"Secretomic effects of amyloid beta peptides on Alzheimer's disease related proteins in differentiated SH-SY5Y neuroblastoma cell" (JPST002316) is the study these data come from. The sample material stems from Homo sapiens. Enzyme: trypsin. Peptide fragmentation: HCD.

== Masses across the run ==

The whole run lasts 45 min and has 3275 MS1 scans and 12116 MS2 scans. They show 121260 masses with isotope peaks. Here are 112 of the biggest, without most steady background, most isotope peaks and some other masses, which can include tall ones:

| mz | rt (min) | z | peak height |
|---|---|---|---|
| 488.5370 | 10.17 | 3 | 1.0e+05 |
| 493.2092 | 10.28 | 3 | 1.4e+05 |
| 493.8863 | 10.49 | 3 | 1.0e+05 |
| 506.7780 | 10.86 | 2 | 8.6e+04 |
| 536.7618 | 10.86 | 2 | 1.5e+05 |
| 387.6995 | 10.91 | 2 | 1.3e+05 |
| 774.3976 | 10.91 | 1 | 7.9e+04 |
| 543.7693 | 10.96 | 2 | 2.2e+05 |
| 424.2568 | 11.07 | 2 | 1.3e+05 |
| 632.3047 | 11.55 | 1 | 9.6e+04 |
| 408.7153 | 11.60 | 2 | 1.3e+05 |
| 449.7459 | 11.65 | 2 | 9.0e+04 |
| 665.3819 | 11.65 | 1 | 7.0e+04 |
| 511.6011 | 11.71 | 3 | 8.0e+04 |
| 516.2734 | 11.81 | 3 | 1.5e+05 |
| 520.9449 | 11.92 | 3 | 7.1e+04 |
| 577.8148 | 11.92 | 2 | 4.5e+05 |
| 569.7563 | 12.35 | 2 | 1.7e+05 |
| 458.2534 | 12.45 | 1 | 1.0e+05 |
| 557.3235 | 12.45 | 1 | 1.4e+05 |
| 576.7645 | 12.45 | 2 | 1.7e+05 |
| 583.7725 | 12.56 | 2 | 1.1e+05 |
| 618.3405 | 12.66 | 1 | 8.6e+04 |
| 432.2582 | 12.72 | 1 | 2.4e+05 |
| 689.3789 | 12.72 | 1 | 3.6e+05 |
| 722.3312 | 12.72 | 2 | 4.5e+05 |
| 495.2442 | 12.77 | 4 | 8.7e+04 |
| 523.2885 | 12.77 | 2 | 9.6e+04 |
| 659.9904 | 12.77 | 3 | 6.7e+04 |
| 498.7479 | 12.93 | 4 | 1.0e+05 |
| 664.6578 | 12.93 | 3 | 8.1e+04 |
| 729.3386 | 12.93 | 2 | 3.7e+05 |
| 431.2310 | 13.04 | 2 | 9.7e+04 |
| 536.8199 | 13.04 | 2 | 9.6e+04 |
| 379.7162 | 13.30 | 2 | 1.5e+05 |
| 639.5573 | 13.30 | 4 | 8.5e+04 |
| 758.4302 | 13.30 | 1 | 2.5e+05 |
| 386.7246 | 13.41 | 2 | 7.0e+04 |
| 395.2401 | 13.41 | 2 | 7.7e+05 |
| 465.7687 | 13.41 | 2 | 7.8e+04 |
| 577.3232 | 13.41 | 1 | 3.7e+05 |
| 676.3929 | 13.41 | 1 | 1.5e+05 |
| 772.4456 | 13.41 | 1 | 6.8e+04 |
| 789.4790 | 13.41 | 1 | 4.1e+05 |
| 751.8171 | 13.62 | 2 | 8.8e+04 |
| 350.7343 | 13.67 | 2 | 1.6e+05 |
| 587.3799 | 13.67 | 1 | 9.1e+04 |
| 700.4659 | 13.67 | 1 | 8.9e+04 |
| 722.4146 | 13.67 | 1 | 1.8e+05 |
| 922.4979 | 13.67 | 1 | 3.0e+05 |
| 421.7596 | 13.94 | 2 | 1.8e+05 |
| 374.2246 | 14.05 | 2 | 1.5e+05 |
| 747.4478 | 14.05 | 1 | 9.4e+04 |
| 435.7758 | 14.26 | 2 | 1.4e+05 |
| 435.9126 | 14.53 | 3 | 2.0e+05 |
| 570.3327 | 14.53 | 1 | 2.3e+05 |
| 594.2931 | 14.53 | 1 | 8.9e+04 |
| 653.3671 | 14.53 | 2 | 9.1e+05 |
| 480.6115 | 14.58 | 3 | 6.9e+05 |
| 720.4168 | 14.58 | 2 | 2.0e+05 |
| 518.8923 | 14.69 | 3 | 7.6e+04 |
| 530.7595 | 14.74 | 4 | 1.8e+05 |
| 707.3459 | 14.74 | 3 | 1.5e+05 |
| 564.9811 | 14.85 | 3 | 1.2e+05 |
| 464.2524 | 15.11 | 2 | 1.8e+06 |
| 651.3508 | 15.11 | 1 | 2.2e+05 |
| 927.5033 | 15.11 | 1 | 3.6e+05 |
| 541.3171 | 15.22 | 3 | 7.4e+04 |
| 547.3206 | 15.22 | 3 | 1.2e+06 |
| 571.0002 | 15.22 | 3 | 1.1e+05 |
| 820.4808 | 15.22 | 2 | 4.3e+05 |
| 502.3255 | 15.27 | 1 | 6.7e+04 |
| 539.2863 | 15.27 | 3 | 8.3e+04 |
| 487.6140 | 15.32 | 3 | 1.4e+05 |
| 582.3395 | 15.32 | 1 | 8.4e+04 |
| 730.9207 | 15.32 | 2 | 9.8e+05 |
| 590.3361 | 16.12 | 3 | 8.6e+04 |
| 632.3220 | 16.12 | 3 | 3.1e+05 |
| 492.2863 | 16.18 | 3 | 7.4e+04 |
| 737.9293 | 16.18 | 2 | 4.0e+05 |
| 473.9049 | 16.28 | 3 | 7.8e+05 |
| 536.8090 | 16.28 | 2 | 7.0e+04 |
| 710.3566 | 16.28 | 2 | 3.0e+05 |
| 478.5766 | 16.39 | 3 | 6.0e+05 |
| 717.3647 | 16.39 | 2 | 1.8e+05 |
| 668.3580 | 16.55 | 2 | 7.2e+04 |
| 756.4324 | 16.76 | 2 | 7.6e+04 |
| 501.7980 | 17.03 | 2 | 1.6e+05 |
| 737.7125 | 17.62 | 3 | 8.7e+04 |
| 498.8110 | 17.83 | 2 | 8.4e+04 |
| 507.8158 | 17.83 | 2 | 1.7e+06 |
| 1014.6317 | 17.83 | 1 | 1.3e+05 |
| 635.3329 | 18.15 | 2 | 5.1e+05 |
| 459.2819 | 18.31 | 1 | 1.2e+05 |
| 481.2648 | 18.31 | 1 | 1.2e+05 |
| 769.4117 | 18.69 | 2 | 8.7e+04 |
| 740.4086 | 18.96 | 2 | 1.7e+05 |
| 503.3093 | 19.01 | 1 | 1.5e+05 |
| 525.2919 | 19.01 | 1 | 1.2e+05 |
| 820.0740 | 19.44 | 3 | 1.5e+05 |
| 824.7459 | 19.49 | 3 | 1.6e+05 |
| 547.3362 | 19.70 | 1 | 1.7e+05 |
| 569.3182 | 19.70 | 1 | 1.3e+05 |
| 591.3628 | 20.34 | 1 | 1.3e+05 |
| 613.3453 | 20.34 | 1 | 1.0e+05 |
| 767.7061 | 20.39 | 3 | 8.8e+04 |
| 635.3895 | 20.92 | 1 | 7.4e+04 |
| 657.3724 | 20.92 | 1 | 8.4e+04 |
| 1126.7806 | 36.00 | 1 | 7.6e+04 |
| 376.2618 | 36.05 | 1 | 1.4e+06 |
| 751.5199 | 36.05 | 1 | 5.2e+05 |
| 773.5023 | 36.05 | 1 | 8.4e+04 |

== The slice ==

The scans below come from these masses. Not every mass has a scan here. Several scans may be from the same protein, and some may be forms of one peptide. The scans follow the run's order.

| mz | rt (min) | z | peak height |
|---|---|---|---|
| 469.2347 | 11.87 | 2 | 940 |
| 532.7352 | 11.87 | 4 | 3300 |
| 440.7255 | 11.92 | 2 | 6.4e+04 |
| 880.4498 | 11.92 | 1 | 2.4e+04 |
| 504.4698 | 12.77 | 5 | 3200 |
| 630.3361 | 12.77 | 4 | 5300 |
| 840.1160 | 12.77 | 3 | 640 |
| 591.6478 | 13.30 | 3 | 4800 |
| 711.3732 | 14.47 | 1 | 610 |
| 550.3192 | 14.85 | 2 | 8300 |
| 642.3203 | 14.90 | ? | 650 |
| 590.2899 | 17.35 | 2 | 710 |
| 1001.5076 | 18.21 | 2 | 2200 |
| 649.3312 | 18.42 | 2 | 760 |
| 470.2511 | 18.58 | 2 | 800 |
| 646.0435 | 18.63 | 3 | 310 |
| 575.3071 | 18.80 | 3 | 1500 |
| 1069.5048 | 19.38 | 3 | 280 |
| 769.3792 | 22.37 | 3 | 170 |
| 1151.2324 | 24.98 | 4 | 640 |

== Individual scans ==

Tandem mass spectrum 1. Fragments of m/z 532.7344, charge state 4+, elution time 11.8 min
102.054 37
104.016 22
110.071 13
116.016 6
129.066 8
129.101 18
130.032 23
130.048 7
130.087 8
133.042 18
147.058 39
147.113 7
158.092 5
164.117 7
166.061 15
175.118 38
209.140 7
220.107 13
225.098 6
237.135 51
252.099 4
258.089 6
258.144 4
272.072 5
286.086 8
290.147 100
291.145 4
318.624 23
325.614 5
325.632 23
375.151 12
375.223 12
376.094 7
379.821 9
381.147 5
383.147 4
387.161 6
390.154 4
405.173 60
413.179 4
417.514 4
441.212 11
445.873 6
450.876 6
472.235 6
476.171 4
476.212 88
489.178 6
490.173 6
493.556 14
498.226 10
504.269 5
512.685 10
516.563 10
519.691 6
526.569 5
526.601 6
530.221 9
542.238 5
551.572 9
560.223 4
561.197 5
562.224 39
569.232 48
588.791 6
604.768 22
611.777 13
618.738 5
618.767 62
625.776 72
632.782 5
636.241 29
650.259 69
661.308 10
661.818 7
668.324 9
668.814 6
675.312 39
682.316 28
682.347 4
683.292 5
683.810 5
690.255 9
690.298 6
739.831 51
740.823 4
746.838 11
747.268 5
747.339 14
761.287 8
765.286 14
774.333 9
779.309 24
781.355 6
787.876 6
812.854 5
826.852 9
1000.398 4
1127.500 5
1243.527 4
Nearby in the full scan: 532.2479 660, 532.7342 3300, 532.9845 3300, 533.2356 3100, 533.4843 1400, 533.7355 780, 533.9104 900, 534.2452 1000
What each peak is: y1 = 175.118 | y2 = 290.147 | y3 = 405.173 | y4 = 476.212 | y5 = 636.241 | y5 2+ = 318.624 | y6 = 765.286 | y6 2+ = 383.147 | b2 = 237.135 | b5 = 668.324 | b9 2+ = 569.232 | b9 3+ = 379.821 | b10 2+ = 625.776 | b10 3+ = 417.514 | b11 2+ = 682.316 | b12 2+ = 746.838 | b12 3+ = 498.226 | b13 2+ = 826.852 | b13 3+ = 551.572 | y1-NH3 = 158.092 | y3-H2O = 387.161 | y6-H2O = 747.268 | b9-H2O 2+ = 560.223 | a2 = 209.140 | imm. E = 102.054 | imm. H = 110.071 | imm. C(cam) = 133.042 | b12 2+ iso1 = 747.339
Proposed peptide: VHKE[Methyl]C[Carbamidomethyl]C[Carbamidomethyl]HGDLLEC[Carbamidomethyl]ADDR (prob. 0.45); alternatively VHK[Methyl]EC[Carbamidomethyl]C[Carbamidomethyl]HGDLLEC[Carbamidomethyl]ADDR (prob. 0.25); alternatively VHKEC[Carbamidomethyl]C[Carbamidomethyl]HGD[Methyl]LLEC[Carbamidomethyl]ADDR (prob. 0.15); alternatively VHKEC[Carbamidomethyl]C[Carbamidomethyl]HGDLLE[Methyl]C[Carbamidomethyl]ADDR (prob. 0.10)

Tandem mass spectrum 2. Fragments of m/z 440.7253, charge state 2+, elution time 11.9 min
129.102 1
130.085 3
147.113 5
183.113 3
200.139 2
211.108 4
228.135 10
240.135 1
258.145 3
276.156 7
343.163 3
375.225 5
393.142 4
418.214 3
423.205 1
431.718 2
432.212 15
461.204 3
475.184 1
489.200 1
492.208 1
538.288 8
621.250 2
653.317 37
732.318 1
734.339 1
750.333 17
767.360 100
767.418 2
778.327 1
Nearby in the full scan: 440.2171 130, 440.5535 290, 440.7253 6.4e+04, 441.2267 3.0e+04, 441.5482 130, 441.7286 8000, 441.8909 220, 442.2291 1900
What each peak is: y1 = 147.113 | y2 = 276.156 | y3 = 375.225 | y4 = 538.288 | y5 = 653.317 | y6 = 767.360 | b2 = 228.135 | b3 = 343.163 | b6 = 734.339 | y1-H2O = 129.102 | y1-NH3 = 130.085 | y2-H2O = 258.145 | y6-NH3 = 750.333 | b2-NH3 = 211.108 | b4-NH3 = 489.200 | a2 = 200.139 | prec-H2O 2+ = 431.718 | prec-NH3 2+ = 432.212 | internal NDY = 393.142 | internal NDYV = 492.208
Proposed peptide: INDYVEK (prob. 0.99)

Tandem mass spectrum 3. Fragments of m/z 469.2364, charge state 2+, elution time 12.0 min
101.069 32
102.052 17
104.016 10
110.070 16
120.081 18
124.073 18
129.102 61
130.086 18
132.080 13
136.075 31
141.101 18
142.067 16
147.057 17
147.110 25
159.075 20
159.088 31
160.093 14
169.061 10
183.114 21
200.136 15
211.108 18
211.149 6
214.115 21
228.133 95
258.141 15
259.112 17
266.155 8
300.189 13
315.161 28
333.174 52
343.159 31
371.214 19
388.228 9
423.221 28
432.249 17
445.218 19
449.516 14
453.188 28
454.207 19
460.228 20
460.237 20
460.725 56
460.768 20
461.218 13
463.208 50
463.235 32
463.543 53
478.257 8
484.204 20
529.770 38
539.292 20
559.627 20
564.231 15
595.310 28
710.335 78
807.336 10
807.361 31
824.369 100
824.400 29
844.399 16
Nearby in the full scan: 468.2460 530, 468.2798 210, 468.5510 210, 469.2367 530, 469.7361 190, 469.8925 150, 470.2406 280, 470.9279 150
Relative to scan 2, this peptide measures about 57.02 Da heavier. The peaks in common include scan 2's b2, b3 and y1. Moved by the same mass: that scan's y2 to 333.174, y3 to 432.249, y4 to 595.310, y5 to 710.335, y6 to 824.369.
What each peak is: y1 = 147.110 | y2 = 333.174 | y3 = 432.249 | y4 = 595.310 | y5 = 710.335 | y6 = 824.369 | b2 = 228.133 | b3 = 343.159 | y1-H2O = 129.102 | y1-NH3 = 130.086 | y6-NH3 = 807.361 | b2-NH3 = 211.108 | a2 = 200.136 | a3 = 315.161 | prec-H2O 2+ = 460.228 | prec-NH3 2+ = 460.725 | internal DYVE[Carbamidomethyl] = 564.231 | imm. Y = 136.075
Proposed peptide: INDYVE[Carbamidomethyl]K (prob. 0.90)

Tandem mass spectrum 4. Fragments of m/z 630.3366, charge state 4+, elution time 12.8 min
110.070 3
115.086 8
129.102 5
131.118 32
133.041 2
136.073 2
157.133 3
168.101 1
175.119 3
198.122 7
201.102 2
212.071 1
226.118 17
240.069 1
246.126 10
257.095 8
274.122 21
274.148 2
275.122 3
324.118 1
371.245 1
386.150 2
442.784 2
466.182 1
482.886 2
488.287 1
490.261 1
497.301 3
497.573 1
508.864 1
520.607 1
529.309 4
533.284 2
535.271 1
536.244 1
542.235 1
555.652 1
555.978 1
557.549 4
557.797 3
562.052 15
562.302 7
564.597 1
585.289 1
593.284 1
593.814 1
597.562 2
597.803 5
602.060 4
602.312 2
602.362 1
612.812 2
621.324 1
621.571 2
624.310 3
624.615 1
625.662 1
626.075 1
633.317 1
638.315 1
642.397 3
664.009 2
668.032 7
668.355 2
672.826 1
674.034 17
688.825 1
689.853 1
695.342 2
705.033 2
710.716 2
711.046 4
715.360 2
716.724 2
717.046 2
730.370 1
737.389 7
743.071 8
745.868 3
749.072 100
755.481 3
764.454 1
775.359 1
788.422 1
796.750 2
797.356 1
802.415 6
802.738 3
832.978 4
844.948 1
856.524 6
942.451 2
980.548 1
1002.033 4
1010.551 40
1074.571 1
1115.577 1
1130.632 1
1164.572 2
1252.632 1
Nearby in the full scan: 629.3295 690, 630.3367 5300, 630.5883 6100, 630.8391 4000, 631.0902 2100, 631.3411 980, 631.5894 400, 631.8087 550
What each peak is: y1 = 175.119 | y3 = 371.245 | y5 = 529.309 | y6 = 642.397 | y7 = 755.481 | y8 = 856.524 | y9 2+ = 497.301 | y10 = 1130.632 | y13 2+ = 764.454 | y14 2+ = 832.978 | y14 3+ = 555.652 | y17 2+ = 1010.551 | y17 3+ = 674.034 | y18 2+ = 1074.571 | y18 3+ = 716.724 | y19 3+ = 749.072 | y19 4+ = 562.052 | y20 3+ = 802.415 | y20 4+ = 602.060 | b2 = 274.122 | b16 3+ = 664.009 | y9-H2O 2+ = 488.287 | y17-NH3 2+ = 1002.033 | a2 = 246.126 | prec-NH3 4+ = 626.075 | internal PQ-CO = 198.122 | internal PQ = 226.118 | internal C[Carbamidomethyl]PQ = 386.150 | imm. H = 110.070 | y19 4+ iso1 = 562.302 | y20 4+ iso1 = 602.312
Proposed peptide: IC[Carbamidomethyl]PQPEEHRIQHHTLLASPVR (prob. 0.99)

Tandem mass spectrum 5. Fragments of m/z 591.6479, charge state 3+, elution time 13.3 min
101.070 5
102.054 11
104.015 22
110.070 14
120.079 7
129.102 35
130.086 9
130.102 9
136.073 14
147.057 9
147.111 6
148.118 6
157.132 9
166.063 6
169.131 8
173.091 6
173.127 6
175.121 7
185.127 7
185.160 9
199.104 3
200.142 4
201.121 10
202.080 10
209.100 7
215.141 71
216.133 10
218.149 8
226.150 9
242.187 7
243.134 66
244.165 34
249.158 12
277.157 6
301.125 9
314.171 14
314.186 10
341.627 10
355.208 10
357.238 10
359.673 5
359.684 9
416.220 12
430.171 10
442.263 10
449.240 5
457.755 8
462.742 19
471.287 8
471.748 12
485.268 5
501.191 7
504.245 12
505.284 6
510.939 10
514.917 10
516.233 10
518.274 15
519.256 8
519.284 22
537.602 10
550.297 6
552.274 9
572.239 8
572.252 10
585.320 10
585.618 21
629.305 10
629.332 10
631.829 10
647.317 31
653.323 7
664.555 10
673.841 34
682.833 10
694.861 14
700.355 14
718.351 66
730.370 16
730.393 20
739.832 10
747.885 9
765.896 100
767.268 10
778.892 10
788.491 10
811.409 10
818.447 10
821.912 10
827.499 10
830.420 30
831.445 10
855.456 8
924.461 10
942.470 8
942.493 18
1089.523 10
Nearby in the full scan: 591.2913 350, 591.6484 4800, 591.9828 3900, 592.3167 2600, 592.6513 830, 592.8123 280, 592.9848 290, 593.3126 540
What each peak is: y1 = 147.111 | y2 = 218.149 | y3 = 355.208 | y4 = 518.274 | y5 = 647.317 | y6 = 718.351 | y6 2+ = 359.684 | y7 = 831.445 | y7 2+ = 416.220 | y11 = 1089.523 | y13 2+ = 673.841 | y14 2+ = 730.370 | y15 2+ = 765.896 | y15 3+ = 510.939 | y16 2+ = 830.420 | b2 = 243.134 | b3 = 314.171 | b9 = 855.456 | b10 = 942.493 | b10 2+ = 471.748 | y1-H2O = 129.102 | y1-NH3 = 130.086 | y2-NH3 = 201.121 | y5-H2O = 629.305 | y16-NH3 2+ = 821.912 | b10-H2O = 924.461 | b10-H2O 2+ = 462.742 | b11-H2O 2+ = 519.284 | a2 = 215.141 | internal AL-CO = 157.132 | internal AL = 185.127 | internal GGS = 202.080 | internal LK = 242.187 | internal EYH = 430.171 | internal EALK = 442.263 | imm. E = 102.054 | imm. H = 110.070 | imm. Y = 136.073
Proposed peptide: LEALKEGGGSLAEYHAK (prob. 0.99)

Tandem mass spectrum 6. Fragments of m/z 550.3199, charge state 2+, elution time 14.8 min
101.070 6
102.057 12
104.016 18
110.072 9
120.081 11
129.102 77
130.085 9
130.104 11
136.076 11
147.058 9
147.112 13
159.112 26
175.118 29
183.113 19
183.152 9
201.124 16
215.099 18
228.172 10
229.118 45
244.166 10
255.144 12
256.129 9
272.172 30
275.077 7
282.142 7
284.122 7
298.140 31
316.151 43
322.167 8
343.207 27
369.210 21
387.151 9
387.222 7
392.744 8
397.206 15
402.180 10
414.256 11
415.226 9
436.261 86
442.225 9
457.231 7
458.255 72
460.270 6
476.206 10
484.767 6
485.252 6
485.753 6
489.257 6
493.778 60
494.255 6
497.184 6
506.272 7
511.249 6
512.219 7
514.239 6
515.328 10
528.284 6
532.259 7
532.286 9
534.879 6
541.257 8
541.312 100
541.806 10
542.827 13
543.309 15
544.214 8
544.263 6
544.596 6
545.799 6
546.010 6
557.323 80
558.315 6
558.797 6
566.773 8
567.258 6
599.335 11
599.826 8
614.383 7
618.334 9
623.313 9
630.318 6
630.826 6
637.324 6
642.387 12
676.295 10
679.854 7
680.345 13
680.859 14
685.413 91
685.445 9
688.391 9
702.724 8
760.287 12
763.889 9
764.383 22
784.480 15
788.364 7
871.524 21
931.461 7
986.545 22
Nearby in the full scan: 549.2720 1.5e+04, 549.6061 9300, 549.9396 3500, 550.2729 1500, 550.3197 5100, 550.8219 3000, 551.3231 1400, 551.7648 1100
What each peak is: y1 = 175.118 | y2 = 272.172 | y3 = 458.255 | y4 = 557.323 | y5 = 685.413 | y5 2+ = 343.207 | y6 = 784.480 | y6 2+ = 392.744 | y7 = 871.524 | y7 2+ = 436.261 | y8 = 986.545 | y8 2+ = 493.778 | b2 = 229.118 | b3 = 316.151 | b4 = 415.226 | b5 = 543.309 | b6 = 642.387 | y2-NH3 = 255.144 | y8-H2O 2+ = 484.767 | y8-NH3 2+ = 485.252 | b3-H2O = 298.140 | b4-H2O = 397.206 | a2 = 201.124 | a4 = 387.222 | a6 = 614.383 | prec-H2O 2+ = 541.312 | prec-NH3 2+ = 541.806 | internal VK = 228.172 | y8-NH3 2+ iso1 = 485.753
Proposed peptide: IDSVKVWPR (prob. 0.99)

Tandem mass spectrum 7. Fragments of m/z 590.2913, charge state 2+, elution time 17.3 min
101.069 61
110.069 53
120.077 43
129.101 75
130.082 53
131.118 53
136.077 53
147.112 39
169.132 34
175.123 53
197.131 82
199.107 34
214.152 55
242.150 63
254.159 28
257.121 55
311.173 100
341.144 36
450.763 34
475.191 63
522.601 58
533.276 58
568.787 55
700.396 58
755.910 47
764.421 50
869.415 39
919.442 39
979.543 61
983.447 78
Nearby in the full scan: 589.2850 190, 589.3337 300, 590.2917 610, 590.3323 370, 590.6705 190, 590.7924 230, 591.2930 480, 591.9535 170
What each peak is: -
Proposed peptide: unknown

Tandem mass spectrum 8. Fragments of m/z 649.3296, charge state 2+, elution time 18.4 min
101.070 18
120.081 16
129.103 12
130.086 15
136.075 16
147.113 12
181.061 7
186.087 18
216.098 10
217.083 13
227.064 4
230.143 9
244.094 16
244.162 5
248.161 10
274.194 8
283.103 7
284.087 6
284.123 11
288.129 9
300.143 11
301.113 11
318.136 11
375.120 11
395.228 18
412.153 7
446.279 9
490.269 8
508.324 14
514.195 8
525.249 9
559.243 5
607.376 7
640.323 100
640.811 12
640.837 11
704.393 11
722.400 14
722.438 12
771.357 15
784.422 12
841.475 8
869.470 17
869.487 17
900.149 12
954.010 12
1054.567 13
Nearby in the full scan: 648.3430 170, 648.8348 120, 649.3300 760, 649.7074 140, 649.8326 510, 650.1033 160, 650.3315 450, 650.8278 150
What each peak is: y1 = 147.113 | y2 = 248.161 | y3 = 395.228 | y5 = 607.376 | y6 = 722.400 | y7 = 869.470 | y9 = 1054.567 | b2 = 244.094 | b3 = 301.113 | y1-H2O = 129.103 | y1-NH3 = 130.086 | y6-H2O = 704.393 | y8-H2O 2+ = 490.269 | b2-NH3 = 227.064 | b3-H2O = 283.103 | b3-NH3 = 284.087 | b4-NH3 = 412.153 | a1 = 101.070 | a2 = 216.098 | prec-H2O 2+ = 640.323 | prec-NH3 2+ = 640.811 | internal GQ = 186.087 | imm. F = 120.081
Proposed peptide: QDGQFS[Formyl]VLFTK (prob. 0.90)

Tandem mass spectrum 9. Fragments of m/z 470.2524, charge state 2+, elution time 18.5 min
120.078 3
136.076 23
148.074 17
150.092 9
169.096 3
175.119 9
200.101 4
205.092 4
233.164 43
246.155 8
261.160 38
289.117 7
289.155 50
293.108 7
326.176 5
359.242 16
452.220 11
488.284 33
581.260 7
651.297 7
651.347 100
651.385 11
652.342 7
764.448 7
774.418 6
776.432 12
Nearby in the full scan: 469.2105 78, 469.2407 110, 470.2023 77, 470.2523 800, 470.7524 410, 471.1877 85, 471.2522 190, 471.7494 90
What each peak is: y1 = 175.119 | y2 = 246.155 | y3 = 359.242 | y4 = 488.284 | y5 = 651.347 | y5 2+ = 326.176 | b2 = 289.155 | b3 = 452.220 | b4 = 581.260 | a1 = 148.074 | a2 = 261.160 | imm. F = 120.078 | imm. Y = 136.076
Proposed peptide: [Formyl]-FIYEIAR (prob. 0.75)

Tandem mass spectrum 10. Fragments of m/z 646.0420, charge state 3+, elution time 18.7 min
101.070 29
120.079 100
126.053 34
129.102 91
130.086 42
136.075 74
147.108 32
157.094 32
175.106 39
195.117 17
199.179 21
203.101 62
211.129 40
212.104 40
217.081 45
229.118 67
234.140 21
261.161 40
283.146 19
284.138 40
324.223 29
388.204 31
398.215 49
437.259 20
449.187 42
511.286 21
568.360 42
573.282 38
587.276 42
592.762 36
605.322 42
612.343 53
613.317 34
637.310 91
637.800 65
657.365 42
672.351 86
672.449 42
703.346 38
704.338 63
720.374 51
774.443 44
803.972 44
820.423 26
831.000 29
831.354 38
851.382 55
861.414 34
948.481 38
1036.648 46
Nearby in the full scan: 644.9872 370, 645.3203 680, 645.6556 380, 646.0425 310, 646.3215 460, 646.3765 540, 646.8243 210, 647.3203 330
What each peak is: y6 = 672.351 | y11 2+ = 612.343 | b9 = 1036.648 | b10 2+ = 568.360 | b14 2+ = 774.443 | y1-H2O = 129.102 | y1-NH3 = 130.086
Proposed peptide: KDT[Formyl]VIKPLLVEPEGLEK (prob. 0.25); alternatively K[Formyl]DTVIKPLLVEPEGLEK (prob. 0.05)

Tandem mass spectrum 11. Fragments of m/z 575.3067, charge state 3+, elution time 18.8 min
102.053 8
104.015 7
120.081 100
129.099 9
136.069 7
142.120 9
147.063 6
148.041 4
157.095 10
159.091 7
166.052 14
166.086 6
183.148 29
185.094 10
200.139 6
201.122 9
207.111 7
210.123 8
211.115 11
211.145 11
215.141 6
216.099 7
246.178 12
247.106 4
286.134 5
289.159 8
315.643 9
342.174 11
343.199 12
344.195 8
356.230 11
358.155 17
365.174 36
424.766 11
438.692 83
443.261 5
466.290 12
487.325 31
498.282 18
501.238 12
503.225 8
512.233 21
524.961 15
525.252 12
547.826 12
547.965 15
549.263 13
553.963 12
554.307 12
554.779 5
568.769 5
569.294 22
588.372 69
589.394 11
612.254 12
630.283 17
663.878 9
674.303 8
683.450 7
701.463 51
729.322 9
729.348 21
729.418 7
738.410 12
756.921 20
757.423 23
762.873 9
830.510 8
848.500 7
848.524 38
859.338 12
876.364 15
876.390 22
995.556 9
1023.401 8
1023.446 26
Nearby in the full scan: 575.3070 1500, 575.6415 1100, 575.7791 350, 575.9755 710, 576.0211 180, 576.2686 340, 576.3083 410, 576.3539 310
What each peak is: y2 = 246.178 | y4 = 487.325 | y5 = 588.372 | y6 = 701.463 | y7 = 848.524 | y7 2+ = 424.766 | y8 = 995.556 | y8 2+ = 498.282 | y9 2+ = 547.826 | b2 = 185.094 | b5 = 501.238 | b6 = 630.283 | b7 = 729.348 | b8 = 876.390 | b9 = 1023.446 | y3-H2O = 356.230 | y6-H2O = 683.450 | y7-H2O = 830.510 | b6-H2O = 612.254 | b8-NH3 = 859.338 | a2 = 157.095 | prec-H2O 3+ = 569.294 | internal LT = 215.141 | internal SQ = 216.099 | internal TIQ = 343.199 | imm. F = 120.081
Proposed peptide: SPTSQEVM[Oxidation]FLTIQVK (prob. 0.98)

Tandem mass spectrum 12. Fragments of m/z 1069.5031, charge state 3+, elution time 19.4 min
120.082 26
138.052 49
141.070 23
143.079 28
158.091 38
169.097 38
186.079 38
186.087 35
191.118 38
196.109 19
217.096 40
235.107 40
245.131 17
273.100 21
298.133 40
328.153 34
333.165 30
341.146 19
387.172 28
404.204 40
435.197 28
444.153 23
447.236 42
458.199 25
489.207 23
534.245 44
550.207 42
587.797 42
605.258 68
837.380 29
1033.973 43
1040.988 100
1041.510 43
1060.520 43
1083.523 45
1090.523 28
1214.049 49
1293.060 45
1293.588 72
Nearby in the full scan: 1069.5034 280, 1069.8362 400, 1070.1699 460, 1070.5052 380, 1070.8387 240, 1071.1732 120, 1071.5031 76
What each peak is: y4 = 435.197 | y10 2+ = 587.797 | y18 2+ = 1040.988 | y19 2+ = 1090.523 | y21 2+ = 1214.049 | y23 2+ = 1293.060 | b2 = 143.079 | b4 = 328.153 | y9-NH3 = 1060.520 | b3-H2O = 196.109 | b5-NH3 = 458.199 | b6-NH3 = 605.258 | imm. F = 120.082
Proposed peptide: AAANFFSASC[Carbamidomethyl]VPC[Propionamide]ADQSSFPKLC[Carbamidomethyl]QLC[Carbamidomethyl]AGK (prob. 0.35)

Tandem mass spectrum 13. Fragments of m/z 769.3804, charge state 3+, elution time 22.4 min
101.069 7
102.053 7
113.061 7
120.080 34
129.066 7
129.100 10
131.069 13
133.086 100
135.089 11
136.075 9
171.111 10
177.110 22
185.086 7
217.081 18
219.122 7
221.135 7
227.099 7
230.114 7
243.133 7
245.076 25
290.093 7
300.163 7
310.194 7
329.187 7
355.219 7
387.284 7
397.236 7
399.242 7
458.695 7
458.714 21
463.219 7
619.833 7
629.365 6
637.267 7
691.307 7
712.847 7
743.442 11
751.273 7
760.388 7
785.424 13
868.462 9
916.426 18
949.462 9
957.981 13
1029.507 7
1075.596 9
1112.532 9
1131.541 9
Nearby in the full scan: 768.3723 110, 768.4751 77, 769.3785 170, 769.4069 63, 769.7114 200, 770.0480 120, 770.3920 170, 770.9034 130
What each peak is: y6 = 691.307 | y8 = 916.426 | y8 2+ = 458.714 | y9 = 1029.507 | y17 2+ = 957.981 | b2 = 245.076 | y10-H2O = 1112.532 | y17-NH3 2+ = 949.462 | a2 = 217.081 | imm. F = 120.080
Proposed peptide: DEFPFALEVQTLPQTC[Propionamide]DGPK (prob. 0.35)

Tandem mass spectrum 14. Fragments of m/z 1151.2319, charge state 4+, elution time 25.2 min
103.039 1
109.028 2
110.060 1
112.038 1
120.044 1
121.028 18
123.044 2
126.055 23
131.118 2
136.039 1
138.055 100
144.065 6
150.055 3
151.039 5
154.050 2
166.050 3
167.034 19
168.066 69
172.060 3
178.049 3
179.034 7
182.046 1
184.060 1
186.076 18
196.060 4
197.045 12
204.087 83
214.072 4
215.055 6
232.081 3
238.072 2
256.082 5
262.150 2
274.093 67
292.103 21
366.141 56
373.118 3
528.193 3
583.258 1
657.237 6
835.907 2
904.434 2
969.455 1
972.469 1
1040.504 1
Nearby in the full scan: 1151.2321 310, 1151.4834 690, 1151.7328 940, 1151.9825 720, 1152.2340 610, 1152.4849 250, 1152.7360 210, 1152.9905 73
What each peak is: -
Proposed peptide: unknown

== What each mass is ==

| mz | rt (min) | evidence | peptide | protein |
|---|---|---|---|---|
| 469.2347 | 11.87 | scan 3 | INDYVE[Carbamidomethyl]K | - |
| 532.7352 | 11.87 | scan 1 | VHKE[Methyl]C[Carbamidomethyl]C[Carbamidomethyl]HGDLLEC[Carbamidomethyl]ADDR (site uncertain) | - |
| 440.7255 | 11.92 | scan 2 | INDYVEK | - |
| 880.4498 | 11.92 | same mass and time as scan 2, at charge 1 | INDYVEK | - |
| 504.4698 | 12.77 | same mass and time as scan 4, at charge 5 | IC[Carbamidomethyl]PQPEEHRIQHHTLLASPVR | - |
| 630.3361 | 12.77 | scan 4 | IC[Carbamidomethyl]PQPEEHRIQHHTLLASPVR | - |
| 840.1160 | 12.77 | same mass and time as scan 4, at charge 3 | IC[Carbamidomethyl]PQPEEHRIQHHTLLASPVR | - |
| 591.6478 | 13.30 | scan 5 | LEALKEGGGSLAEYHAK | - |
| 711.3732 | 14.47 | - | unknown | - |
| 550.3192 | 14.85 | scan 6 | IDSVKVWPR | - |
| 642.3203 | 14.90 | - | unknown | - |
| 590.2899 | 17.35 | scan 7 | unknown | - |
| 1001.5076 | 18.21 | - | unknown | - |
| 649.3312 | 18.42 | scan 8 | QDGQFS[Formyl]VLFTK | - |
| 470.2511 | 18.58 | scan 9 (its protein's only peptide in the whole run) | [Formyl]-FIYEIAR (uncertain) | AFP, if the peptide is right (rests on one peptide) |
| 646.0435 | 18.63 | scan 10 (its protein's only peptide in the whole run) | KDT[Formyl]VIKPLLVEPEGLEK (only a guess) | A2M, if the peptide is right (rests on one peptide) |
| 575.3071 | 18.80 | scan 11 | SPTSQEVM[Oxidation]FLTIQVK | - |
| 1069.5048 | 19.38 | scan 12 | AAANFFSASC[Carbamidomethyl]VPC[Propionamide]ADQSSFPKLC[Carbamidomethyl]QLC[Carbamidomethyl]AGK (only a guess) | - |
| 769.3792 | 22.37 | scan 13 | DEFPFALEVQTLPQTC[Propionamide]DGPK (only a guess) | - |
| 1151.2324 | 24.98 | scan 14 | unknown | - |